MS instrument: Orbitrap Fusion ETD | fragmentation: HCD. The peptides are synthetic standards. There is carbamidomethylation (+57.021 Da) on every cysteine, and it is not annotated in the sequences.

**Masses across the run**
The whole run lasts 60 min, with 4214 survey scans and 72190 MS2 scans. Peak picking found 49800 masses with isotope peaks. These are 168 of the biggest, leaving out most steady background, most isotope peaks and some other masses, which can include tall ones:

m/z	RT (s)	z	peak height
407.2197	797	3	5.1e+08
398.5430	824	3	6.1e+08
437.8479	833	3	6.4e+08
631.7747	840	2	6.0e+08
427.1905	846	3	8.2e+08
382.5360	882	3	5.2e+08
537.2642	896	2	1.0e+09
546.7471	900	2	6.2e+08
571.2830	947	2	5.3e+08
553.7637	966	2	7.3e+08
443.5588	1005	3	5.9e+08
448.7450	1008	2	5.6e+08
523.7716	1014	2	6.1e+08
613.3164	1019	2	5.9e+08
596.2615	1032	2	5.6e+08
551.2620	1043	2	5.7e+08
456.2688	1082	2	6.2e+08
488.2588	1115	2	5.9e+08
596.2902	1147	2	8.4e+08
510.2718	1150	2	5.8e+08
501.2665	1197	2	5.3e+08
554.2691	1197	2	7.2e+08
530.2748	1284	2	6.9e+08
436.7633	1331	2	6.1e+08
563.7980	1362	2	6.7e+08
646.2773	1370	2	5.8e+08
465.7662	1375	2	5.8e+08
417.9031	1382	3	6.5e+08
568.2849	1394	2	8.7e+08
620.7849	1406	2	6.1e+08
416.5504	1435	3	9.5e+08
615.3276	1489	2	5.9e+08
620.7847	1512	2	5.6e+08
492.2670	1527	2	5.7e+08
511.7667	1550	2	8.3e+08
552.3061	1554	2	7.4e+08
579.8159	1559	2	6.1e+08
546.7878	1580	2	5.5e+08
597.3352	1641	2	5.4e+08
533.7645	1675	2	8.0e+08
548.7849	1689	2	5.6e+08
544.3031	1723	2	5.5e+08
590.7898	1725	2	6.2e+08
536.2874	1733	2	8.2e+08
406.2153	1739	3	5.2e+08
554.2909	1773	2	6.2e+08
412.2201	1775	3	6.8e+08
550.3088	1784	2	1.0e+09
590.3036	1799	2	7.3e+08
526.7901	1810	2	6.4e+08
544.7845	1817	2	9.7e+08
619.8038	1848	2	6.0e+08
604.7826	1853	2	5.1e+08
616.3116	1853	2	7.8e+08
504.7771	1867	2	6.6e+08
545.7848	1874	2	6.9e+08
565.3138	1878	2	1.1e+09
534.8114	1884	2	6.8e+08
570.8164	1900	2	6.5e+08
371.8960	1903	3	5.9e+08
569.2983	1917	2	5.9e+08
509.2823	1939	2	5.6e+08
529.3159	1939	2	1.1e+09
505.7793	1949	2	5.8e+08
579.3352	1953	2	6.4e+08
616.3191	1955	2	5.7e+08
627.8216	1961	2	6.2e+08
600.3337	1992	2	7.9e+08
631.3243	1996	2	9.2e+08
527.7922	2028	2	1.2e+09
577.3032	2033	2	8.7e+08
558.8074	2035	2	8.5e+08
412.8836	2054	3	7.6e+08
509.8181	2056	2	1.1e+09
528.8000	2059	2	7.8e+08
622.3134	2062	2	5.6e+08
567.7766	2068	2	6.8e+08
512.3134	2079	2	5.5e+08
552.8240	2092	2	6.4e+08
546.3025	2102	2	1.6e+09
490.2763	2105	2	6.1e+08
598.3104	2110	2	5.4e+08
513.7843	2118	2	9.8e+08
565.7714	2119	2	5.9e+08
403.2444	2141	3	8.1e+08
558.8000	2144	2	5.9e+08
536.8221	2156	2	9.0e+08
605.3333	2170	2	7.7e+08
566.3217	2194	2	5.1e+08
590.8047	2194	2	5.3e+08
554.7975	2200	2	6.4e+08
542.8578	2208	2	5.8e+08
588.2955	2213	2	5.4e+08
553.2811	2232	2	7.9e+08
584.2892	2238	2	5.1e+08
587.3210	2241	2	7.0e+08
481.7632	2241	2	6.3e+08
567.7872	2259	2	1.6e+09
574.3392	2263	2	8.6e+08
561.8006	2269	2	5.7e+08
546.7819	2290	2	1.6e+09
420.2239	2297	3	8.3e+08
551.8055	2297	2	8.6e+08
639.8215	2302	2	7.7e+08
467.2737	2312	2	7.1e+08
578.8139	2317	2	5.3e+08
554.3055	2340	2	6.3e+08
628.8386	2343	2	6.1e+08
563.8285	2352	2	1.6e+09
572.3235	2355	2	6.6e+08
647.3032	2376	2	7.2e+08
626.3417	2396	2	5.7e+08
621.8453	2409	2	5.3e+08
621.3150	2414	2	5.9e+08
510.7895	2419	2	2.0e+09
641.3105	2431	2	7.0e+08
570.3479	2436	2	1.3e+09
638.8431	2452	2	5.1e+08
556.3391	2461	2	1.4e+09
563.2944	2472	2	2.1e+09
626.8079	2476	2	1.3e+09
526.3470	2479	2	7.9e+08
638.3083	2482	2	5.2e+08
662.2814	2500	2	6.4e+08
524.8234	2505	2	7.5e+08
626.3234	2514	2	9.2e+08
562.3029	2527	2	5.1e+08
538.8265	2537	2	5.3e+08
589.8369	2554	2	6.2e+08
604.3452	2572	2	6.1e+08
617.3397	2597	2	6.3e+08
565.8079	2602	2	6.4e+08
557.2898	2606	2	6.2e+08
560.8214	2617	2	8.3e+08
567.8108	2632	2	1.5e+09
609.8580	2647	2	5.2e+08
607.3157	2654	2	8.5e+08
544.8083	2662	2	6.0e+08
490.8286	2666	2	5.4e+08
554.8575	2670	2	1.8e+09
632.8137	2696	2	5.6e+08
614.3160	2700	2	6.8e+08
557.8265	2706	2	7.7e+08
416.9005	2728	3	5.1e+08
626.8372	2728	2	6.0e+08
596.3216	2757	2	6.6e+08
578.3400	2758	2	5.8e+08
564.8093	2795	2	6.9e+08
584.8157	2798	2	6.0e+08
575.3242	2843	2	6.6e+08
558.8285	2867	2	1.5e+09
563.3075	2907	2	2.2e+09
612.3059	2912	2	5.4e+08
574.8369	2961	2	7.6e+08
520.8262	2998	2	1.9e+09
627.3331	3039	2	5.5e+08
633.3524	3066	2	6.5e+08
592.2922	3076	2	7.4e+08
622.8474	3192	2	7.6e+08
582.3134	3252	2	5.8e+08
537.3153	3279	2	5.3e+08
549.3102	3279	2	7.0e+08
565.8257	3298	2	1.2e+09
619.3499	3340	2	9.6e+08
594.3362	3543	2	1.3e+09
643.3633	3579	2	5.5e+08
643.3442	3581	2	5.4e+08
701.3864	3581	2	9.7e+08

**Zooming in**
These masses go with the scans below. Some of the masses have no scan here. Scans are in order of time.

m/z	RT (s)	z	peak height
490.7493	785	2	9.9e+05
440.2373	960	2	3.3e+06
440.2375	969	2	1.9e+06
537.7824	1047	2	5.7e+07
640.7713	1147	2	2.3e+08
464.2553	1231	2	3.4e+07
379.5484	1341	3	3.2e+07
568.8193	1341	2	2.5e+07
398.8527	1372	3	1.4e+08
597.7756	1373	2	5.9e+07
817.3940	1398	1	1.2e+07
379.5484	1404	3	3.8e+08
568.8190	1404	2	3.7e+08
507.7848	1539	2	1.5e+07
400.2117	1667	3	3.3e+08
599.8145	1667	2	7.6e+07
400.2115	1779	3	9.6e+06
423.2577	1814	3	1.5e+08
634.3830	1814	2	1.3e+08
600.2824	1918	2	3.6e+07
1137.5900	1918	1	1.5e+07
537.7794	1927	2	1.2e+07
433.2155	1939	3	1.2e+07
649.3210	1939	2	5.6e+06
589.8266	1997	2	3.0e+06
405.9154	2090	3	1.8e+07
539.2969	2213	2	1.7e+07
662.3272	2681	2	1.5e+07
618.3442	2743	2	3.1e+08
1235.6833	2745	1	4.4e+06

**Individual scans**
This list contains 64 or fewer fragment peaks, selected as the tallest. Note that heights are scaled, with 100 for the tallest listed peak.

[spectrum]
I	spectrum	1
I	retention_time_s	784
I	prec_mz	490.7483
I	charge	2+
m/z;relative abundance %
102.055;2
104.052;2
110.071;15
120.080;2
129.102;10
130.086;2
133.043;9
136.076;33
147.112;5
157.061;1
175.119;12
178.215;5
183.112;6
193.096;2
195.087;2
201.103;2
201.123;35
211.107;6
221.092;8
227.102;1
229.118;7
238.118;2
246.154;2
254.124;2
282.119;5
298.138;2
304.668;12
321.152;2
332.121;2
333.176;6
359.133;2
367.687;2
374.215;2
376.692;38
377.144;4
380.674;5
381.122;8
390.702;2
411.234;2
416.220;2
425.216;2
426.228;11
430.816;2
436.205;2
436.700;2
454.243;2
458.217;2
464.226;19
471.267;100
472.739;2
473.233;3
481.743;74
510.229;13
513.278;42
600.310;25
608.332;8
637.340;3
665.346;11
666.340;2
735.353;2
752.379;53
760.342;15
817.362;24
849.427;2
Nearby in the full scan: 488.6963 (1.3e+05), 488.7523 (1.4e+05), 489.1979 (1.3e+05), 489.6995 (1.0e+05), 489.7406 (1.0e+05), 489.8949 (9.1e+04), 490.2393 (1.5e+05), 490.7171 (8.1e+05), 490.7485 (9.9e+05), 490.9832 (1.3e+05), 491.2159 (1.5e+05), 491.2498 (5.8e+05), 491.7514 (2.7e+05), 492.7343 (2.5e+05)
Peak labels:
m/z 102.055: a1
m/z 110.071: immonium H
m/z 175.119: y1
m/z 195.087: GH internal
m/z 201.123: a2
m/z 211.107: b2-H2O
m/z 229.118: b2
m/z 246.154: y2
m/z 282.119: SGH internal
m/z 298.138: b3-H2O
m/z 304.668: y5++
m/z 333.176: y6++
m/z 367.687: y7-H2O++
m/z 374.215: y3
m/z 376.692: y7++
m/z 426.228: y8++
m/z 454.243: y4-NH3
m/z 471.267: y4
m/z 481.743: parent-H2O++
m/z 510.229: b5
m/z 608.332: y5
m/z 665.346: y6
m/z 666.340: y6 isotope
m/z 752.379: y7
Proposed peptide: EVSGHPQAR (confidence 0.99)

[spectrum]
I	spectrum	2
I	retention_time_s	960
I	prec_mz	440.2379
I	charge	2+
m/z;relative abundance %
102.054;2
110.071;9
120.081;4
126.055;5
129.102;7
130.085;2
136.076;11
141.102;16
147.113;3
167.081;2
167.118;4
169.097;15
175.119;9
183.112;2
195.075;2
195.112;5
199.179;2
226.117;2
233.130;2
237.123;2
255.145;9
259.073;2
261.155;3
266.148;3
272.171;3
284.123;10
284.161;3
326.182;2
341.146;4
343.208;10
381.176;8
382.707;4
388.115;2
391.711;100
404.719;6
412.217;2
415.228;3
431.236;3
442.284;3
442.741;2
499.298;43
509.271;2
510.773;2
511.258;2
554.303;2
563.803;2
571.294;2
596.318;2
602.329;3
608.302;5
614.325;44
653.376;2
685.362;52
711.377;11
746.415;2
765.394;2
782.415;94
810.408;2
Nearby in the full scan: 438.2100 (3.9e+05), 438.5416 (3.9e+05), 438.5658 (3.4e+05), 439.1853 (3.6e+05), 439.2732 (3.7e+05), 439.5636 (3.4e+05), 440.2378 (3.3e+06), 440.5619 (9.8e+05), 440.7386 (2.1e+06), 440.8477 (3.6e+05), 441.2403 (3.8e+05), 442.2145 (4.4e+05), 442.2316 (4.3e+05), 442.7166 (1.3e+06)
Peak labels:
m/z 141.102: PA-CO internal
m/z 167.118: a2
m/z 169.097: PA internal
m/z 175.119: y1
m/z 195.112: b2
m/z 255.145: y2-NH3
m/z 266.148: b3
m/z 272.171: y2
m/z 284.123: PAD internal
m/z 326.182: y3-NH3
m/z 341.146: PADG internal
m/z 343.208: y3
m/z 381.176: b4
m/z 382.707: y8-H2O++
m/z 391.711: y8++
m/z 431.236: parent-H2O++
m/z 499.298: y5
m/z 511.258: PADGVA internal
m/z 596.318: y6-H2O
m/z 608.302: b7
m/z 614.325: y6
m/z 685.362: y7
m/z 765.394: y8-NH3
m/z 782.415: y8
Proposed peptide: PPADGVAPR (confidence 0.99)

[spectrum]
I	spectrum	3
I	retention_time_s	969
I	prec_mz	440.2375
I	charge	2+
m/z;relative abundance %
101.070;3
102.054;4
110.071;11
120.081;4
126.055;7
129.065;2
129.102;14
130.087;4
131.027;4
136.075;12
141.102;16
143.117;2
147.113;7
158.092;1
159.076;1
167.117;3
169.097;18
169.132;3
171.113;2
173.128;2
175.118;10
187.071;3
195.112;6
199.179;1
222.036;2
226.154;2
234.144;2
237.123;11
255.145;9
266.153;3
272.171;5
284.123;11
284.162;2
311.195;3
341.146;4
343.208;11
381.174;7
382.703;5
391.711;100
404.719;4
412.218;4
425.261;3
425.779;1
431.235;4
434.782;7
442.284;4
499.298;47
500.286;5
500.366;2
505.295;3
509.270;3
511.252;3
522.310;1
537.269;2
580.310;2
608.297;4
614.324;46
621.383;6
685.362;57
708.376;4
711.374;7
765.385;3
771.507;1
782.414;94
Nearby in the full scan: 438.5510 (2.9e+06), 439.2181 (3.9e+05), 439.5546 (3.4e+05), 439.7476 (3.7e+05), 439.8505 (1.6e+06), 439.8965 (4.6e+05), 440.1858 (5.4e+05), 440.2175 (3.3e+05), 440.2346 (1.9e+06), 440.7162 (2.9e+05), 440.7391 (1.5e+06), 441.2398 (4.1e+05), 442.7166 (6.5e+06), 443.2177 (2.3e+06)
The same precursor as scan 2 and at about the same time. Recurring here: scan 2's y1, y2, y3, y5, y6, y7, y8 and y8++.
Peak labels:
m/z 141.102: PA-CO internal
m/z 143.117: VA-CO internal
m/z 158.092: y1-NH3
m/z 159.076: AD-CO internal
m/z 167.117: a2
m/z 169.097: PA internal
m/z 171.113: VA internal
m/z 175.118: y1
m/z 187.071: AD internal
m/z 195.112: b2
m/z 255.145: y2-NH3
m/z 266.153: b3
m/z 272.171: y2
m/z 284.123: PAD internal
m/z 341.146: PADG internal
m/z 343.208: y3
m/z 381.174: b4
m/z 382.703: y8-H2O++
m/z 391.711: y8++
m/z 431.235: parent-H2O++
m/z 499.298: y5
m/z 509.270: a6
m/z 511.252: PADGVA internal
m/z 537.269: b6
m/z 580.310: a7
m/z 608.297: b7
m/z 614.324: y6
m/z 685.362: y7
m/z 765.385: y8-NH3
m/z 782.414: y8
Proposed peptide: PPADGVAPR (confidence 0.99)

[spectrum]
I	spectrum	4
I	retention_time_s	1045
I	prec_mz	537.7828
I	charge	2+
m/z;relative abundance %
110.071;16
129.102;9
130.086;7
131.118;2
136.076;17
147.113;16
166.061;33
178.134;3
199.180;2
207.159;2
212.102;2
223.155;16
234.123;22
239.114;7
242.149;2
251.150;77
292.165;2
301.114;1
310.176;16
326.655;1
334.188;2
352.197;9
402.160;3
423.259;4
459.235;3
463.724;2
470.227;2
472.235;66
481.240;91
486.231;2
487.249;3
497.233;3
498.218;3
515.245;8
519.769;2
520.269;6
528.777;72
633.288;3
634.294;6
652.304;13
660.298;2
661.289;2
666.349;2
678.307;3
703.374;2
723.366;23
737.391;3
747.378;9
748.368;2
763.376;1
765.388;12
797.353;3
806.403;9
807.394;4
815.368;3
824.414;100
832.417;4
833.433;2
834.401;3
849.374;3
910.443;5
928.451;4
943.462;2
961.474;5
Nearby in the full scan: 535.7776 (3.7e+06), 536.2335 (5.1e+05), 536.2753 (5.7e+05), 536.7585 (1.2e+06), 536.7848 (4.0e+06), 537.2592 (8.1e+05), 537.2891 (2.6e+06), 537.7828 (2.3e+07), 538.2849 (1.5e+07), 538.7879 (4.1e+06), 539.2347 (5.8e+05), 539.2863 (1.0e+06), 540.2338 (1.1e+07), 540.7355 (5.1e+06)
Peak labels:
m/z 110.071: immonium H
m/z 129.102: y1-H2O
m/z 130.086: y1-NH3
m/z 136.076: immonium Y
m/z 147.113: y1
m/z 223.155: a2
m/z 239.114: HT internal
m/z 251.150: b2
m/z 292.165: y2-H2O
m/z 301.114: GEN internal
m/z 310.176: y2
m/z 326.655: b6++
m/z 334.188: b3-H2O
m/z 352.197: b3
m/z 402.160: TGEN internal
m/z 423.259: y3
m/z 472.235: y8-H2O++
m/z 481.240: y8++
m/z 528.777: parent-H2O++
m/z 634.294: b6-H2O
m/z 652.304: b6
m/z 666.349: y5
m/z 723.366: y6
m/z 737.391: a7
m/z 747.378: b7-H2O
m/z 748.368: b7-NH3
m/z 765.388: b7
m/z 806.403: y7-H2O
m/z 807.394: y7-NH3
m/z 824.414: y7
m/z 910.443: b8-H2O
m/z 928.451: b8
m/z 943.462: y8-H2O
m/z 961.474: y8
Proposed peptide: LHTGENLYK (confidence 0.50) or IHTGENLYK (confidence 0.50)

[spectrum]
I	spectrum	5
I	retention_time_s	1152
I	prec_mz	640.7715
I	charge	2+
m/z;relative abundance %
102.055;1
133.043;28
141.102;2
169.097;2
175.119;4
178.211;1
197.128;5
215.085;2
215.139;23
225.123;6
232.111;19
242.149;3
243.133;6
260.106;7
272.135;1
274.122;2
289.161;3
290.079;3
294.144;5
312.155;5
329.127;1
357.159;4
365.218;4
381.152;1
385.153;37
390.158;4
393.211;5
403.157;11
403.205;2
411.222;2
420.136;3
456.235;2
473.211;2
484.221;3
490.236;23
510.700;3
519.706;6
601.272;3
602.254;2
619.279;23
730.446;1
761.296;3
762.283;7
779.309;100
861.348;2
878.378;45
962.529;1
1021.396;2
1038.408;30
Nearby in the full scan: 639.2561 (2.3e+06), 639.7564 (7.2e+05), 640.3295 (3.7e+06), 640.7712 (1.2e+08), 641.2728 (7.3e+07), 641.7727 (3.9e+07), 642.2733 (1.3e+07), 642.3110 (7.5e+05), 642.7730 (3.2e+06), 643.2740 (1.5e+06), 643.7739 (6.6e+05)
Peak labels:
m/z 102.055: a1
m/z 133.043: immonium C(cam)
m/z 175.119: y1
m/z 215.139: a2
m/z 225.123: b2-H2O
m/z 232.111: CV-CO internal
m/z 243.133: b2
m/z 260.106: CV internal
m/z 272.135: y2-NH3
m/z 274.122: LC internal
m/z 289.161: y2
m/z 290.079: CE internal
m/z 381.152: y6-H2O++
m/z 385.153: b3-H2O
m/z 390.158: y6++
m/z 403.205: y3
m/z 420.136: CVC internal
m/z 473.211: y4-NH3
m/z 484.221: b4-H2O
m/z 490.236: y4
m/z 510.700: y8-H2O++
m/z 519.706: y8++
m/z 601.272: y5-H2O
m/z 602.254: y5-NH3
m/z 619.279: y5
m/z 761.296: y6-H2O
m/z 762.283: y6-NH3
m/z 779.309: y6
m/z 861.348: y7-NH3
m/z 878.378: y7
m/z 1038.408: y8
Proposed peptide: ELCVCESNNR (confidence 0.99)

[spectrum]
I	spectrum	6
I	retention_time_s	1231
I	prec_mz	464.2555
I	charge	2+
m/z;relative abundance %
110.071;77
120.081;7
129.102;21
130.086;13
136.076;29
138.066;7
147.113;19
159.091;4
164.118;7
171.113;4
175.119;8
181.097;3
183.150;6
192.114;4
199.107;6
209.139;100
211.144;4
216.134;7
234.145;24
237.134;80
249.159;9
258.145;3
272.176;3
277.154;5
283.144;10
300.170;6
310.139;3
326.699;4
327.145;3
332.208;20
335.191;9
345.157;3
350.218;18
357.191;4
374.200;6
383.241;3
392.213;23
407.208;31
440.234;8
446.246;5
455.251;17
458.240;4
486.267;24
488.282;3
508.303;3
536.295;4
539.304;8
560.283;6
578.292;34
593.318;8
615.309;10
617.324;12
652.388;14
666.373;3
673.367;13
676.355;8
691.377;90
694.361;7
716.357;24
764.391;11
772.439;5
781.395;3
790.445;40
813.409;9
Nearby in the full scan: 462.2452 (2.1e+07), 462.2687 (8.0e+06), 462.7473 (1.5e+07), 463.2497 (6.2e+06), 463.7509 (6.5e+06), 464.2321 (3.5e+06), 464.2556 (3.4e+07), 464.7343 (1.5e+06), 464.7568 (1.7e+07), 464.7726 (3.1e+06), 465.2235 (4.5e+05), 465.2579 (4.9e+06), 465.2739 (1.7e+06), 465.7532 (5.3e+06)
Peak labels:
m/z 110.071: immonium H
m/z 129.102: y1-H2O
m/z 130.086: y1-NH3
m/z 147.113: y1
m/z 159.091: immonium W
m/z 209.139: a2
m/z 216.134: y2-H2O
m/z 234.145: y2
m/z 237.134: b2
m/z 272.176: IW-CO internal
m/z 300.170: IW internal
m/z 327.145: WGT-H2O internal
m/z 332.208: b3-H2O
m/z 335.191: y3
m/z 345.157: WGT internal
m/z 350.218: b3
m/z 357.191: IWG internal
m/z 374.200: y4-H2O
m/z 392.213: y4
m/z 455.251: parent-H2O++
m/z 458.240: IWGT internal
m/z 508.303: a4
m/z 536.295: b4
m/z 560.283: y5-H2O
m/z 578.292: y5
m/z 593.318: b5
m/z 666.373: a6
m/z 673.367: y6-H2O
m/z 676.355: b6-H2O
m/z 691.377: y6
m/z 694.361: b6
m/z 772.439: y7-H2O
m/z 781.395: b7
m/z 790.445: y7
Proposed peptide: HVIWGTSK (confidence 0.99)

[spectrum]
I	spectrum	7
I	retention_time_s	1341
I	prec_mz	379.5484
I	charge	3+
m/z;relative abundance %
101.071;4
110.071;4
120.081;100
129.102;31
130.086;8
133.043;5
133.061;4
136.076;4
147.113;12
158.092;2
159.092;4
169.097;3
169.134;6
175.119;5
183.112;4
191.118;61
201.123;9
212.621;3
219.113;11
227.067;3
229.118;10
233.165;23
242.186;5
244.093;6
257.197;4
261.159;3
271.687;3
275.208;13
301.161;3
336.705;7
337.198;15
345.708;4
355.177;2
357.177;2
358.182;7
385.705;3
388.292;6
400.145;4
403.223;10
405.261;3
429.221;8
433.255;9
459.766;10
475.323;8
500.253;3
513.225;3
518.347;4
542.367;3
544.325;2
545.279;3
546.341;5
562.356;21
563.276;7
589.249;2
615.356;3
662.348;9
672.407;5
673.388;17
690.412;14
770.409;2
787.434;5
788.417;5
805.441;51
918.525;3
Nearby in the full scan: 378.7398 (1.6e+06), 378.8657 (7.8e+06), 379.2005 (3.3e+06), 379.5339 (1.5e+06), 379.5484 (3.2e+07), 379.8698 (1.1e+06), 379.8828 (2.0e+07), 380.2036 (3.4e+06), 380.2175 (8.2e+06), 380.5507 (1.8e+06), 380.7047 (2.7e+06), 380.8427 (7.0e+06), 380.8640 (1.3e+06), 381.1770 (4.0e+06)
Peak labels:
m/z 101.071: immonium Q
m/z 120.081: immonium F
m/z 129.102: y1-H2O
m/z 130.086: y1-NH3
m/z 147.113: y1
m/z 183.112: SL-H2O internal
m/z 191.118: a2
m/z 201.123: SL internal
m/z 219.113: b2
m/z 229.118: ID internal
m/z 233.165: FI-CO internal
m/z 242.186: LK internal
m/z 244.093: DQ internal
m/z 257.197: y2-H2O
m/z 261.159: FI internal
m/z 275.208: y2
m/z 336.705: y6-H2O++
m/z 337.198: y6-NH3++
m/z 345.708: y6++
m/z 357.177: IDQ internal
m/z 388.292: y3
m/z 403.223: y7++
m/z 459.766: y8++
m/z 475.323: y4
m/z 562.356: y5
m/z 672.407: y6-H2O
m/z 673.388: y6-NH3
m/z 690.412: y6
m/z 787.434: y7-H2O
m/z 788.417: y7-NH3
m/z 805.441: y7
m/z 918.525: y8
Proposed peptide: AFIDQSSLKK (confidence 0.99)

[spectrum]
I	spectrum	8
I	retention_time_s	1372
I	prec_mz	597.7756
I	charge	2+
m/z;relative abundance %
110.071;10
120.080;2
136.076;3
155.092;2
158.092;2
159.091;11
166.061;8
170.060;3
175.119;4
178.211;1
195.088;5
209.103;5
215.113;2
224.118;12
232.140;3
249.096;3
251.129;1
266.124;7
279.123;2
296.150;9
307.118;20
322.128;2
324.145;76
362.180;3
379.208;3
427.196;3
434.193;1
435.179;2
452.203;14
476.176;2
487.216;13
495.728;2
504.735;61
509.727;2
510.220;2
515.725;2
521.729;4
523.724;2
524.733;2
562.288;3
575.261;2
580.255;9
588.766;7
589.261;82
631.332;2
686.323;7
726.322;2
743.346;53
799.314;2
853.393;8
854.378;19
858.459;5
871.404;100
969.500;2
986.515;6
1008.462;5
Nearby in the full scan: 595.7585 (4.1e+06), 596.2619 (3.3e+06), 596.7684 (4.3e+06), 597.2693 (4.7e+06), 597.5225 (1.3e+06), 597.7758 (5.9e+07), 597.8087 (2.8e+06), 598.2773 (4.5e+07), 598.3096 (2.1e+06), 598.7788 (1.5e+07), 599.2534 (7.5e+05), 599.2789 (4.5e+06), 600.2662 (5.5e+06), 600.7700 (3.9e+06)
Peak labels:
m/z 110.071: immonium H
m/z 120.080: immonium F
m/z 136.076: immonium Y
m/z 158.092: y1-NH3
m/z 159.091: immonium W
m/z 175.119: y1
m/z 215.113: y2-NH3
m/z 232.140: y2
m/z 266.124: HQ internal
m/z 296.150: a2
m/z 324.145: b2
m/z 362.180: y3-NH3
m/z 379.208: y3
m/z 427.196: y8-H2O++
m/z 434.193: b3-H2O
m/z 435.179: b3-NH3
m/z 452.203: b3
m/z 495.728: y9-H2O++
m/z 504.735: y9++
m/z 588.766: parent-H2O++
m/z 589.261: parent-NH3++
m/z 686.323: y6
m/z 726.322: y7-NH3
m/z 743.346: y7
m/z 799.314: b7-NH3
m/z 853.393: y8-H2O
m/z 854.378: y8-NH3
m/z 871.404: y8
m/z 1008.462: y9
Proposed peptide: WHQGSGYFGR (confidence 0.99)

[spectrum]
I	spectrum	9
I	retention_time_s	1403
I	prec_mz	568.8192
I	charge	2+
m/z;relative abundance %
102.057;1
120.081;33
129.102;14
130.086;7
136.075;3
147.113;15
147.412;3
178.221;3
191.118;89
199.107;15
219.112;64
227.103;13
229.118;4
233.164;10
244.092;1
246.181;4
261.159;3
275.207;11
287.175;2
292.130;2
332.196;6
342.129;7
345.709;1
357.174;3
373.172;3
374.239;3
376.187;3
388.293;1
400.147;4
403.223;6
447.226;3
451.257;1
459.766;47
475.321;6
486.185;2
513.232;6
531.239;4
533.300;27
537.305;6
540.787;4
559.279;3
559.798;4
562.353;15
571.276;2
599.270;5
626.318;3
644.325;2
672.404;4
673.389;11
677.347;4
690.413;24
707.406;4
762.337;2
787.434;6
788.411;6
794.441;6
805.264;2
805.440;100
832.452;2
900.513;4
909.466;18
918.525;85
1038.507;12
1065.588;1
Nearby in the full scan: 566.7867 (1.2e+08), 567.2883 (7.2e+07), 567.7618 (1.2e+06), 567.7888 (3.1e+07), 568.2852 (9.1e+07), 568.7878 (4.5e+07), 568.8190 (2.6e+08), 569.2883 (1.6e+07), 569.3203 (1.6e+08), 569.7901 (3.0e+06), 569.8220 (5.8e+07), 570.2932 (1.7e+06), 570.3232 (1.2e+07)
The same neutral mass as scan 7, at another charge. Recurring here: that scan's y4, y5, y6, y6++, y7, y7++, y8 and y8++.
Peak labels:
m/z 120.081: immonium F
m/z 129.102: y1-H2O
m/z 130.086: y1-NH3
m/z 147.113: y1
m/z 191.118: a2
m/z 219.112: b2
m/z 229.118: ID internal
m/z 233.164: FI-CO internal
m/z 244.092: DQ internal
m/z 261.159: FI internal
m/z 275.207: y2
m/z 332.196: b3
m/z 345.709: y6++
m/z 357.174: IDQ internal
m/z 376.187: FID internal
m/z 388.293: y3
m/z 403.223: y7++
m/z 447.226: b4
m/z 451.257: y8-NH3++
m/z 459.766: y8++
m/z 475.321: y4
m/z 533.300: y9++
m/z 562.353: y5
m/z 672.404: y6-H2O
m/z 673.389: y6-NH3
m/z 690.413: y6
m/z 787.434: y7-H2O
m/z 788.411: y7-NH3
m/z 805.440: y7
m/z 900.513: y8-H2O
m/z 918.525: y8
m/z 1065.588: y9
Proposed peptide: AFIDQSSLKK (confidence 0.99)

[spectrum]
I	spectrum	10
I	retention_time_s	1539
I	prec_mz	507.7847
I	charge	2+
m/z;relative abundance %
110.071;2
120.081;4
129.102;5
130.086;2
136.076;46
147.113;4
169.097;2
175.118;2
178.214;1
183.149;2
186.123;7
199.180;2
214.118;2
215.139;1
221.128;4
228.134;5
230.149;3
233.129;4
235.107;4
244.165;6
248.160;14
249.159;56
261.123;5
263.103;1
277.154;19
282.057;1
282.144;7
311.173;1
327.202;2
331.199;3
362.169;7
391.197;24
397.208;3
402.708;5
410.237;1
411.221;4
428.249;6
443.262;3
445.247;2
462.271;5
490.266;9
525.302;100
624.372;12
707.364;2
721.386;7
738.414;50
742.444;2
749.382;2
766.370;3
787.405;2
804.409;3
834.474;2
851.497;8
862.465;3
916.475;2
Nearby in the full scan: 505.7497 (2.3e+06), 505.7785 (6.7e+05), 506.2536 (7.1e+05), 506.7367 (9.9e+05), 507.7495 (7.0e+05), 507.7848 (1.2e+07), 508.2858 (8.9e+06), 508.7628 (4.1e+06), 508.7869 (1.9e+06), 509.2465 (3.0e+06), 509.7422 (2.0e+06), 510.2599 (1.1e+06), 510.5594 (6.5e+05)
Peak labels:
m/z 129.102: y1-H2O
m/z 130.086: y1-NH3
m/z 136.076: immonium Y
m/z 147.113: y1
m/z 186.123: NV-CO internal
m/z 214.118: NV internal
m/z 228.134: LN internal
m/z 244.165: y2
m/z 249.159: a2
m/z 277.154: b2
m/z 282.144: PPS internal
m/z 311.173: NVP internal
m/z 327.202: LNV internal
m/z 331.199: y3
m/z 391.197: b3
m/z 410.237: y4-H2O
m/z 411.221: y4-NH3
m/z 428.249: y4
m/z 462.271: a4
m/z 490.266: b4
m/z 525.302: y5
m/z 624.372: y6
m/z 721.386: y7-NH3
m/z 738.414: y7
m/z 834.474: y8-NH3
m/z 851.497: y8
Proposed peptide: YLNVPPSPK (confidence 0.99)

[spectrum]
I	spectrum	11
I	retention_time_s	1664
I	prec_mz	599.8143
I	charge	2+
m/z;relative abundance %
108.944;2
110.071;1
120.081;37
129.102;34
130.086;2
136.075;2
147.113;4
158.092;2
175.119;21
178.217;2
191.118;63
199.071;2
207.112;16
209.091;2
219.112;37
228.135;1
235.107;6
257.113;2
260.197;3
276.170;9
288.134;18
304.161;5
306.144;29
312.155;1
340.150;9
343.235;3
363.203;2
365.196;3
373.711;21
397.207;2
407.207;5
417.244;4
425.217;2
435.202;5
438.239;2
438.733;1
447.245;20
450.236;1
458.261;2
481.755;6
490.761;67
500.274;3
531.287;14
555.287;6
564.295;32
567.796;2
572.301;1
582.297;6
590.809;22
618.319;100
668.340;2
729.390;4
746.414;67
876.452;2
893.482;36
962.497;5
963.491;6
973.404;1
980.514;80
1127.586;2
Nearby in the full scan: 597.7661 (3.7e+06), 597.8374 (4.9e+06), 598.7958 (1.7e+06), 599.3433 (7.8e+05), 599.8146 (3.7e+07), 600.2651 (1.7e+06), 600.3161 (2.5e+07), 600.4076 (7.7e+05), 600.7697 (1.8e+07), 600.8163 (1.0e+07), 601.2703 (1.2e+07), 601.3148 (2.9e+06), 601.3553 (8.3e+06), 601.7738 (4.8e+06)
Peak labels:
m/z 120.081: immonium F
m/z 158.092: y1-NH3
m/z 175.119: y1
m/z 191.118: a2
m/z 207.112: FS-CO internal
m/z 219.112: b2
m/z 228.135: NL internal
m/z 235.107: FS internal
m/z 276.170: FK internal
m/z 288.134: b3-H2O
m/z 304.161: y2
m/z 306.144: b3
m/z 363.203: SFK internal
m/z 365.196: y6-NH3++
m/z 373.711: y6++
m/z 417.244: y3
m/z 435.202: b4-H2O
m/z 438.239: y7-H2O++
m/z 438.733: y7-NH3++
m/z 447.245: y7++
m/z 450.236: SFKS internal
m/z 481.755: y8-H2O++
m/z 490.761: y8++
m/z 531.287: y4
m/z 555.287: y9-H2O++
m/z 564.295: y9++
m/z 590.809: parent-H2O++
m/z 618.319: y5
m/z 668.340: b6
m/z 729.390: y6-NH3
m/z 746.414: y6
m/z 876.452: y7-NH3
m/z 893.482: y7
m/z 962.497: y8-H2O
m/z 963.491: y8-NH3
m/z 980.514: y8
m/z 1127.586: y9
Proposed peptide: AFSFKSNLER (confidence 0.99)

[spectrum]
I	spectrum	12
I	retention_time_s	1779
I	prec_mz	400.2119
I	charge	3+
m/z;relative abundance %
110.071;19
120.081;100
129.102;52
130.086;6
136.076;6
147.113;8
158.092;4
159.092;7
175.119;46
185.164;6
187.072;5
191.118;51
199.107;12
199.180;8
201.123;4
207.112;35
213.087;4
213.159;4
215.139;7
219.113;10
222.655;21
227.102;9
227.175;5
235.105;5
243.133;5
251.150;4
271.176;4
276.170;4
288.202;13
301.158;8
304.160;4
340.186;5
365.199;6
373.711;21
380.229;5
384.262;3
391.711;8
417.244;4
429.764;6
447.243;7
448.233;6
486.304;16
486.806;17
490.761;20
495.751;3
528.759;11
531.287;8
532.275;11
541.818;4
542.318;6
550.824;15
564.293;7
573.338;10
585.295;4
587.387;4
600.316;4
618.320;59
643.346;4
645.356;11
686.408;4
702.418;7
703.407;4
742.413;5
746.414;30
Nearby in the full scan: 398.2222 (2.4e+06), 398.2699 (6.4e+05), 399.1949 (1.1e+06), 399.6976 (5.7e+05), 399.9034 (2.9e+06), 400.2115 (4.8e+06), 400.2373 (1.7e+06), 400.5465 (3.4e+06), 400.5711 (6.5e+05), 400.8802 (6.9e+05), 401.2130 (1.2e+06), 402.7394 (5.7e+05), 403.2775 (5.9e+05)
The same neutral mass as scan 11, at another charge, but 2 min later. Recurring here: scan 11's y3, y4, y5, y6, y6++, y7++, y8++ and y9++.
Peak labels:
m/z 120.081: immonium F
m/z 158.092: y1-NH3
m/z 175.119: y1
m/z 191.118: a2
m/z 207.112: FS-CO internal
m/z 215.139: LE-CO internal
m/z 219.113: b2
m/z 235.105: FS internal
m/z 243.133: LE internal
m/z 276.170: FK internal
m/z 304.160: y2
m/z 365.199: y6-NH3++
m/z 373.711: y6++
m/z 417.244: y3
m/z 447.243: y7++
m/z 448.233: b8++
m/z 490.761: y8++
m/z 531.287: y4
m/z 564.293: y9++
m/z 618.320: y5
m/z 746.414: y6
Proposed peptide: AFSFKSNLER (confidence 0.99)

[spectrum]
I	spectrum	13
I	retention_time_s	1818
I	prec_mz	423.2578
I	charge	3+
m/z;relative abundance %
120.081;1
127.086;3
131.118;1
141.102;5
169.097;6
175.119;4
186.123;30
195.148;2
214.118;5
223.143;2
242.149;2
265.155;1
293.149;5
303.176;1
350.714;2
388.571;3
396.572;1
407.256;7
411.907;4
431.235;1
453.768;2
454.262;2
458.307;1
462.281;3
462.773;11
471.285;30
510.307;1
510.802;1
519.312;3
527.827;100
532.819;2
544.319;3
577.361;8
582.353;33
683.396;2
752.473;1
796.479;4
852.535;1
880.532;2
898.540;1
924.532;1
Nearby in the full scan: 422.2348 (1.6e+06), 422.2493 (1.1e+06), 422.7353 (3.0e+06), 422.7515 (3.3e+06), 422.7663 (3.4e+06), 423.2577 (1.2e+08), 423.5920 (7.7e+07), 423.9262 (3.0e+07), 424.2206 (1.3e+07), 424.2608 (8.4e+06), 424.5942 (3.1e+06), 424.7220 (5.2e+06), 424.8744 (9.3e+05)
Peak labels:
m/z 175.119: y1
m/z 186.123: a2
m/z 214.118: b2
m/z 242.149: LQ internal
m/z 303.176: y2
m/z 350.714: y5++
m/z 407.256: y6++
m/z 431.235: y3
m/z 462.773: y7-NH3++
m/z 471.285: y7++
m/z 519.312: y8-NH3++
m/z 527.827: y8++
m/z 544.319: y4
m/z 577.361: y9++
m/z 683.396: y5-NH3
m/z 796.479: y6-NH3
m/z 924.532: y7-NH3
Proposed peptide: NVLQLRLQQR (confidence 0.99)

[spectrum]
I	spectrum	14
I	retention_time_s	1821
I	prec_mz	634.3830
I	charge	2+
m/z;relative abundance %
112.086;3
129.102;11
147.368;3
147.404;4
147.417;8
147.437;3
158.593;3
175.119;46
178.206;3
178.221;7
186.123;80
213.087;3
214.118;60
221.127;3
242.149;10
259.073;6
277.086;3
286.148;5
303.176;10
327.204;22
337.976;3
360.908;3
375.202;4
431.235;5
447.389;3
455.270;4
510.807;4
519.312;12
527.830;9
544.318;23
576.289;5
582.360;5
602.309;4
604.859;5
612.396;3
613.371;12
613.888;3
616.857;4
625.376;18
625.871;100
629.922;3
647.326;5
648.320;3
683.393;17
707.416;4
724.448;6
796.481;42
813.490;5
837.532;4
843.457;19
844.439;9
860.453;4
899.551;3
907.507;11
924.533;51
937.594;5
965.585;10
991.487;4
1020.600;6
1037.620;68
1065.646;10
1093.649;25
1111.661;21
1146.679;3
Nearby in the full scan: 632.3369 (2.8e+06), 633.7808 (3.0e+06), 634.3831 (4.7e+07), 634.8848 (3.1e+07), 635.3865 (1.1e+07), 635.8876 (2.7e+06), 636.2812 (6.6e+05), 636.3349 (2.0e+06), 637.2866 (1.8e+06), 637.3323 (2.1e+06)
Same neutral mass as scan 13, in a different charge state and at about the same time. Shared peaks include that scan's b2, y1, y2, y3, y4 and y8++.
Peak labels:
m/z 112.086: immonium R-NH3
m/z 175.119: y1
m/z 186.123: a2
m/z 214.118: b2
m/z 242.149: LQ internal
m/z 286.148: y2-NH3
m/z 303.176: y2
m/z 327.204: b3
m/z 431.235: y3
m/z 519.312: y8-NH3++
m/z 527.830: y8++
m/z 544.318: y4
m/z 625.376: parent-H2O++
m/z 625.871: parent-NH3++
m/z 683.393: y5-NH3
m/z 707.416: b6-NH3
m/z 724.448: b6
m/z 796.481: y6-NH3
m/z 813.490: y6
m/z 837.532: b7
m/z 924.533: y7-NH3
m/z 937.594: a8
m/z 965.585: b8
m/z 1037.620: y8-NH3
m/z 1065.646: a9
m/z 1093.649: b9
Proposed peptide: NVLQLRLQQR (confidence 0.99)

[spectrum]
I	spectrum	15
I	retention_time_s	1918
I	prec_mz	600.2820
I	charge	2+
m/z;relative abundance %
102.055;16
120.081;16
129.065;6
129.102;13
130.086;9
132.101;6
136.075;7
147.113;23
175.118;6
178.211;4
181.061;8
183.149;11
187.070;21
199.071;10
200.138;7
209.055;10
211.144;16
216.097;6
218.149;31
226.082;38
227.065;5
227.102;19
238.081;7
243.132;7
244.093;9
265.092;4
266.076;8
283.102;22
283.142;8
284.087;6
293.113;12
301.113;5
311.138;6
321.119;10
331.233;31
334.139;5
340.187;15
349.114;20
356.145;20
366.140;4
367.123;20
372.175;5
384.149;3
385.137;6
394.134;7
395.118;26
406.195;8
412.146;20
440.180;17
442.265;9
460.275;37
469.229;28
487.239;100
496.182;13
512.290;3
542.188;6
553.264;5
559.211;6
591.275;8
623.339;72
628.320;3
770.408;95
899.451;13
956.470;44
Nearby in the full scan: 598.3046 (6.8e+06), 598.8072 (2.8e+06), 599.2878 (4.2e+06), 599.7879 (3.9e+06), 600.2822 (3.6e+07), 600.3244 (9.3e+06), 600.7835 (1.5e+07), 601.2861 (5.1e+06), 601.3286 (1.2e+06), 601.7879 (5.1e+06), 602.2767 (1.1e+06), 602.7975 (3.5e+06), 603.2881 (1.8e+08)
Peak labels:
m/z 102.055: a1
m/z 120.081: immonium F
m/z 129.102: y1-H2O
m/z 130.086: y1-NH3
m/z 136.075: immonium Y
m/z 147.113: y1
m/z 187.070: GE internal
m/z 200.138: y2-H2O
m/z 216.097: a2
m/z 218.149: y2
m/z 226.082: b2-H2O
m/z 227.065: b2-NH3
m/z 243.132: EL internal
m/z 244.093: b2
m/z 283.102: b3-H2O
m/z 283.142: FY-CO internal
m/z 284.087: b3-NH3
m/z 293.113: YE internal
m/z 301.113: b3
m/z 311.138: FY internal
m/z 331.233: y3
m/z 334.139: GEF internal
m/z 406.195: YEL internal
m/z 412.146: b4-H2O
m/z 440.180: EFY internal
m/z 442.265: y4-H2O
m/z 460.275: y4
m/z 553.264: FYEL internal
m/z 559.211: b5-H2O
m/z 591.275: parent-H2O++
m/z 623.339: y5
m/z 770.408: y6
m/z 899.451: y7
m/z 956.470: y8
Proposed peptide: ENGEFYELAK (confidence 0.99)

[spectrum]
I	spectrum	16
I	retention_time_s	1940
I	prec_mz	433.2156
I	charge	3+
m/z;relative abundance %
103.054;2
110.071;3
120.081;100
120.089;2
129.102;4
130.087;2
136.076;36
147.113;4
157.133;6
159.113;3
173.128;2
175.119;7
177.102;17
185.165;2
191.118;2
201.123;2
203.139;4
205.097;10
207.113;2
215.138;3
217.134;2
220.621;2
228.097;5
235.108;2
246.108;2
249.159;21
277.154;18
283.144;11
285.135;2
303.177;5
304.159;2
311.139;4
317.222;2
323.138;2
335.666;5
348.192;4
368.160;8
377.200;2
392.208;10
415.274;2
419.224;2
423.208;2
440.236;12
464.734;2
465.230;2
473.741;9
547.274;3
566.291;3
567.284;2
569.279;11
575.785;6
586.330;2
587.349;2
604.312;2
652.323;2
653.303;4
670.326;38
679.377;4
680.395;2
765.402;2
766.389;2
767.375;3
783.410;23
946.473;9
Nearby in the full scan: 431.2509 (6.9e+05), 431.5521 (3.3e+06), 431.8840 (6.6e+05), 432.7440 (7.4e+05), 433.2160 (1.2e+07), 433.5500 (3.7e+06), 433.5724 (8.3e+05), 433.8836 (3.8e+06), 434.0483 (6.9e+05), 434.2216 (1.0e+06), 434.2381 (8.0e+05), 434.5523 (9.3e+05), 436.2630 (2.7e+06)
Peak labels:
m/z 110.071: immonium H
m/z 120.081: immonium F
m/z 136.076: immonium Y
m/z 175.119: y1
m/z 177.102: a2
m/z 205.097: b2
m/z 215.138: LT internal
m/z 220.621: y3++
m/z 249.159: YL-CO internal
m/z 277.154: YL internal
m/z 283.144: FY-CO internal
m/z 303.177: y2
m/z 311.139: FY internal
m/z 335.666: y5++
m/z 368.160: GFY internal
m/z 392.208: y6++
m/z 423.208: y3-NH3
m/z 440.236: y3
m/z 464.734: y7-H2O++
m/z 465.230: y7-NH3++
m/z 473.741: y7++
m/z 547.274: y8++
m/z 569.279: y4
m/z 575.785: y9++
m/z 653.303: y5-NH3
m/z 670.326: y5
m/z 765.402: y6-H2O
m/z 766.389: y6-NH3
m/z 783.410: y6
m/z 946.473: y7
Proposed peptide: FGFYLTEHQR (confidence 0.99)

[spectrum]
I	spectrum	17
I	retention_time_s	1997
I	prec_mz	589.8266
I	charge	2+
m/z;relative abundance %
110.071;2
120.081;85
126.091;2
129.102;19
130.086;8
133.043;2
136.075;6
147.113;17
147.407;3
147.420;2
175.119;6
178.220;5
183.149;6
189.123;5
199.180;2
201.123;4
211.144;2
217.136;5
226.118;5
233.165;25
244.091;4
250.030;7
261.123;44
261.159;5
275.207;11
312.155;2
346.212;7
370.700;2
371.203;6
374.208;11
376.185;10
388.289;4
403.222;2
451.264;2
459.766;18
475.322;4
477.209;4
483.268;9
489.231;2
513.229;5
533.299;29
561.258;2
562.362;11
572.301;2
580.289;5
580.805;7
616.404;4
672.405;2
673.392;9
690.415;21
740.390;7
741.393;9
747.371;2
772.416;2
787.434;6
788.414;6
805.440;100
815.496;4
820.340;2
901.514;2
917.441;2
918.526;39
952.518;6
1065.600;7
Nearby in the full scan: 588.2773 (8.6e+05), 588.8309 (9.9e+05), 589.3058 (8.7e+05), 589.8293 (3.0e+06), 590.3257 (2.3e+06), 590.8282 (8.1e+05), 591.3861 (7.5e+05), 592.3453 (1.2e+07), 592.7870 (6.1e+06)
Compared with scan 9, this peptide measures about 42.01 Da heavier. Recurring here: scan 9's y5, y6, y7, y7++, y8, y8++, y9 and y9++. Shifted by that mass: that scan's b2 to 261.123, b3 to 374.208, b4 to 489.231.
Peak labels:
m/z 120.081: immonium F
m/z 129.102: y1-H2O
m/z 130.086: y1-NH3
m/z 147.113: y1
m/z 201.123: SL internal
m/z 233.165: FI-CO internal
m/z 244.091: DQ internal
m/z 261.123: b2
m/z 261.159: FI internal
m/z 275.207: y2
m/z 346.212: a3
m/z 374.208: b3
m/z 376.185: FID internal
m/z 388.289: y3
m/z 403.222: y7++
m/z 459.766: y8++
m/z 475.322: y4
m/z 489.231: b4
m/z 533.299: y9++
m/z 562.362: y5
m/z 672.405: y6-H2O
m/z 673.392: y6-NH3
m/z 690.415: y6
m/z 787.434: y7-H2O
m/z 788.414: y7-NH3
m/z 805.440: y7
m/z 918.526: y8
m/z 1065.600: y9
Proposed peptide: (ac)-AFIDQSSLKK (confidence 0.85)

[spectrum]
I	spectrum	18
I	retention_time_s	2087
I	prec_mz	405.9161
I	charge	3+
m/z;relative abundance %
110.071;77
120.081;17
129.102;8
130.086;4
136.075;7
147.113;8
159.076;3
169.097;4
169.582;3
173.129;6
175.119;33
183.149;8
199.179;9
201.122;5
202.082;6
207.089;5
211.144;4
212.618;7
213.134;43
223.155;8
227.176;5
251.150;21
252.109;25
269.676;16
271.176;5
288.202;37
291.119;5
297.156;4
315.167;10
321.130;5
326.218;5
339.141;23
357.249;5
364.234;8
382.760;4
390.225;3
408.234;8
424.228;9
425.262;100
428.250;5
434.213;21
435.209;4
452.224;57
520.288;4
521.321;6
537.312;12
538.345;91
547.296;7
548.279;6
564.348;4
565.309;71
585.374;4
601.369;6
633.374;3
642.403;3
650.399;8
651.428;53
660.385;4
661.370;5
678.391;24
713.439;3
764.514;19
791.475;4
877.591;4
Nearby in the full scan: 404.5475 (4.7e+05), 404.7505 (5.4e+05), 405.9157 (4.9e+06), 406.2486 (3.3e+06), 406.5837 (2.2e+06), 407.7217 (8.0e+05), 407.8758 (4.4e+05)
Peak labels:
m/z 110.071: immonium H
m/z 173.129: SL-CO internal
m/z 175.119: y1
m/z 199.179: LL-CO internal
m/z 201.122: SL internal
m/z 202.082: NS internal
m/z 213.134: y3++
m/z 223.155: LH-CO internal
m/z 227.176: LL internal
m/z 251.150: LH internal
m/z 252.109: b2
m/z 269.676: y4++
m/z 271.176: y2-NH3
m/z 288.202: y2
m/z 297.156: NSL-H2O internal
m/z 315.167: NSL internal
m/z 321.130: b3-H2O
m/z 326.218: y5++
m/z 339.141: b3
m/z 364.234: LLH internal
m/z 382.760: y6++
m/z 408.234: y3-NH3
m/z 424.228: a4
m/z 425.262: y3
m/z 428.250: NSLL internal
m/z 434.213: b4-H2O
m/z 435.209: b4-H2O isotope
m/z 452.224: b4
m/z 537.312: a5
m/z 538.345: y4
m/z 547.296: b5-H2O
m/z 548.279: b5-NH3
m/z 565.309: b5
m/z 650.399: a6
m/z 651.428: y5
m/z 660.385: b6-H2O
m/z 661.370: b6-NH3
m/z 678.391: b6
m/z 764.514: y6
m/z 791.475: b7
m/z 877.591: y7
Proposed peptide: HNSLLLLHLR (confidence 0.99)

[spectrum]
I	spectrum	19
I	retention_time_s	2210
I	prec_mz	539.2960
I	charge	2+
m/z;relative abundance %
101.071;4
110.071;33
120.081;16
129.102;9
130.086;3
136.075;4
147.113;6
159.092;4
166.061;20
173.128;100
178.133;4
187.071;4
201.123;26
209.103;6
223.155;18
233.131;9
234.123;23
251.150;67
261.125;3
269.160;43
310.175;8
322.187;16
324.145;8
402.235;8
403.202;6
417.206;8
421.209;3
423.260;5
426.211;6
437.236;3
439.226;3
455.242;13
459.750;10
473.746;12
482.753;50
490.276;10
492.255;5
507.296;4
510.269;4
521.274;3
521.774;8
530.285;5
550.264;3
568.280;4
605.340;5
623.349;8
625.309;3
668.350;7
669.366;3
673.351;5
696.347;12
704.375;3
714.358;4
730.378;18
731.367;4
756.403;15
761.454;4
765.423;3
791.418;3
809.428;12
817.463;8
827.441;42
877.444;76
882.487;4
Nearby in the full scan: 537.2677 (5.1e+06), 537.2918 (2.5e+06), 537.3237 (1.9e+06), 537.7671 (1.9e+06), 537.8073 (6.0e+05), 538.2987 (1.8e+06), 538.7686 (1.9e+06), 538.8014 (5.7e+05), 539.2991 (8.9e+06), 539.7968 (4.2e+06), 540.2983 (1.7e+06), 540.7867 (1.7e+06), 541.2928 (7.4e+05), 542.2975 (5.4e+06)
Peak labels:
m/z 110.071: immonium H
m/z 159.092: immonium W
m/z 209.103: HA internal
m/z 223.155: a2
m/z 251.150: b2
m/z 269.160: y2
m/z 322.187: b3
m/z 324.145: WH internal
m/z 437.236: y3-H2O
m/z 455.242: y3
m/z 473.746: b8++
m/z 482.753: y8++
m/z 492.255: b5-H2O
m/z 510.269: b5
m/z 530.285: parent-H2O++
m/z 605.340: b6-H2O
m/z 623.349: b6
m/z 669.366: y5
m/z 756.403: y6
m/z 791.418: b7-H2O
m/z 809.428: b7
m/z 827.441: y7
Proposed peptide: LHASTIWHL (confidence 0.99)

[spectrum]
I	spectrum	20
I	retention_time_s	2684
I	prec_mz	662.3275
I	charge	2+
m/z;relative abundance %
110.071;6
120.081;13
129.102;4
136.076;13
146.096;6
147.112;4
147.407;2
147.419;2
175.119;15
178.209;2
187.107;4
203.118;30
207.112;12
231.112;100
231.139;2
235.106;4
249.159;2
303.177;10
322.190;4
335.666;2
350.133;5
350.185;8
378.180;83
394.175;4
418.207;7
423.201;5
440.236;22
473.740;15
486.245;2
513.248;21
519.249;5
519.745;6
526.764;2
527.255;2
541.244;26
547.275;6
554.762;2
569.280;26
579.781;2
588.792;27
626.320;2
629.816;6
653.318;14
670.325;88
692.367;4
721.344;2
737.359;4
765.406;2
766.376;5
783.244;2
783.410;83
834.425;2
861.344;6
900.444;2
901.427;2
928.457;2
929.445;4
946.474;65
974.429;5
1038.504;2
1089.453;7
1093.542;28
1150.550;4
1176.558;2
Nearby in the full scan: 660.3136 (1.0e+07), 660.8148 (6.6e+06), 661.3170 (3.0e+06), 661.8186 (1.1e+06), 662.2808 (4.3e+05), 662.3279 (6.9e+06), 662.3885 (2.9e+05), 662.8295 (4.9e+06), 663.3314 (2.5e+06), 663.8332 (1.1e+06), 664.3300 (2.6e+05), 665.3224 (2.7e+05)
Peak labels: nothing assigned
Proposed peptide: unidentified

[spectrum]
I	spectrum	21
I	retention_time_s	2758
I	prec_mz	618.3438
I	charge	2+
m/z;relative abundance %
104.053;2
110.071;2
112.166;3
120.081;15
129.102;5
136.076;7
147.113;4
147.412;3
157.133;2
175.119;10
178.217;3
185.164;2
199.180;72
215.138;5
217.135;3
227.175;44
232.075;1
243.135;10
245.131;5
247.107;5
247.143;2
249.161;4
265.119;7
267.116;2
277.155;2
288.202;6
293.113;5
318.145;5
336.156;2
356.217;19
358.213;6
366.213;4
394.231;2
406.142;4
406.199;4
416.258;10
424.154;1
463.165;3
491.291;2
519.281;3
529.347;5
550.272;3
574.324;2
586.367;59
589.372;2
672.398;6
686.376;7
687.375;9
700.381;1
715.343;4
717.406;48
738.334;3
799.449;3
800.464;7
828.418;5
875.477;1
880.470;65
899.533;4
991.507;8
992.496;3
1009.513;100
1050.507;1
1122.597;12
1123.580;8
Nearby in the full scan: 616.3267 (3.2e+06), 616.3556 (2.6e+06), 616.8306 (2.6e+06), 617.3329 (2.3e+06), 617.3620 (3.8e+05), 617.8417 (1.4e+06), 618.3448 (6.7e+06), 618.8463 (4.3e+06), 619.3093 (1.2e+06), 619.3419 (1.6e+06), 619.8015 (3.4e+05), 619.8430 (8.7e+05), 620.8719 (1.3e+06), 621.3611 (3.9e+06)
Peak labels:
m/z 104.053: immonium M
m/z 136.076: immonium Y
m/z 175.119: y1
m/z 199.180: a2
m/z 215.138: LE-CO internal
m/z 227.175: b2
m/z 243.135: LE internal
m/z 265.119: EY-CO internal
m/z 288.202: y2
m/z 293.113: EY internal
m/z 356.217: b3
m/z 406.142: EYM-H2O internal
m/z 406.199: LEY internal
m/z 416.258: y3
m/z 424.154: EYM internal
m/z 491.291: a4
m/z 519.281: b4
m/z 529.347: y4
m/z 586.367: y5
m/z 700.381: y6-NH3
m/z 717.406: y6
m/z 880.470: y7
m/z 991.507: y8-H2O
m/z 992.496: y8-H2O isotope
m/z 1009.513: y8
m/z 1122.597: y9
Proposed peptide: LLEYMGLQLR (confidence 0.99)

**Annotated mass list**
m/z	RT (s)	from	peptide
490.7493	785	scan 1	EVSGHPQAR
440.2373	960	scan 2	PPADGVAPR
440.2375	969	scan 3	PPADGVAPR
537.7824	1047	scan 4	LHTGENLYK (I or L uncertain)
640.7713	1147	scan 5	ELCVCESNNR
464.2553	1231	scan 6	HVIWGTSK
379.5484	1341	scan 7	AFIDQSSLKK
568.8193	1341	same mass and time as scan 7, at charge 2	AFIDQSSLKK
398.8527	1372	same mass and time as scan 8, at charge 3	WHQGSGYFGR
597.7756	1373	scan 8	WHQGSGYFGR
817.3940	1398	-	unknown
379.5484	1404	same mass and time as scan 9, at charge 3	AFIDQSSLKK
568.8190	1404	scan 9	AFIDQSSLKK
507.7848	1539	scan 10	YLNVPPSPK
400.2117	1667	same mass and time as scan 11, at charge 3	AFSFKSNLER
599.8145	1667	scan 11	AFSFKSNLER
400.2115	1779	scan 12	AFSFKSNLER
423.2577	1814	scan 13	NVLQLRLQQR
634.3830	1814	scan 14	NVLQLRLQQR
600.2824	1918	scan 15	ENGEFYELAK
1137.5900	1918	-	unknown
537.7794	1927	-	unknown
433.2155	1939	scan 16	FGFYLTEHQR
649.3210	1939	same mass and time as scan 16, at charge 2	FGFYLTEHQR
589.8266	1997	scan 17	(ac)-AFIDQSSLKK
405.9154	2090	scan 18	HNSLLLLHLR
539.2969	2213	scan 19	LHASTIWHL
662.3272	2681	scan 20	unknown
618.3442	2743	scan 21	LLEYMGLQLR
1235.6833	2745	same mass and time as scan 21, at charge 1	LLEYMGLQLR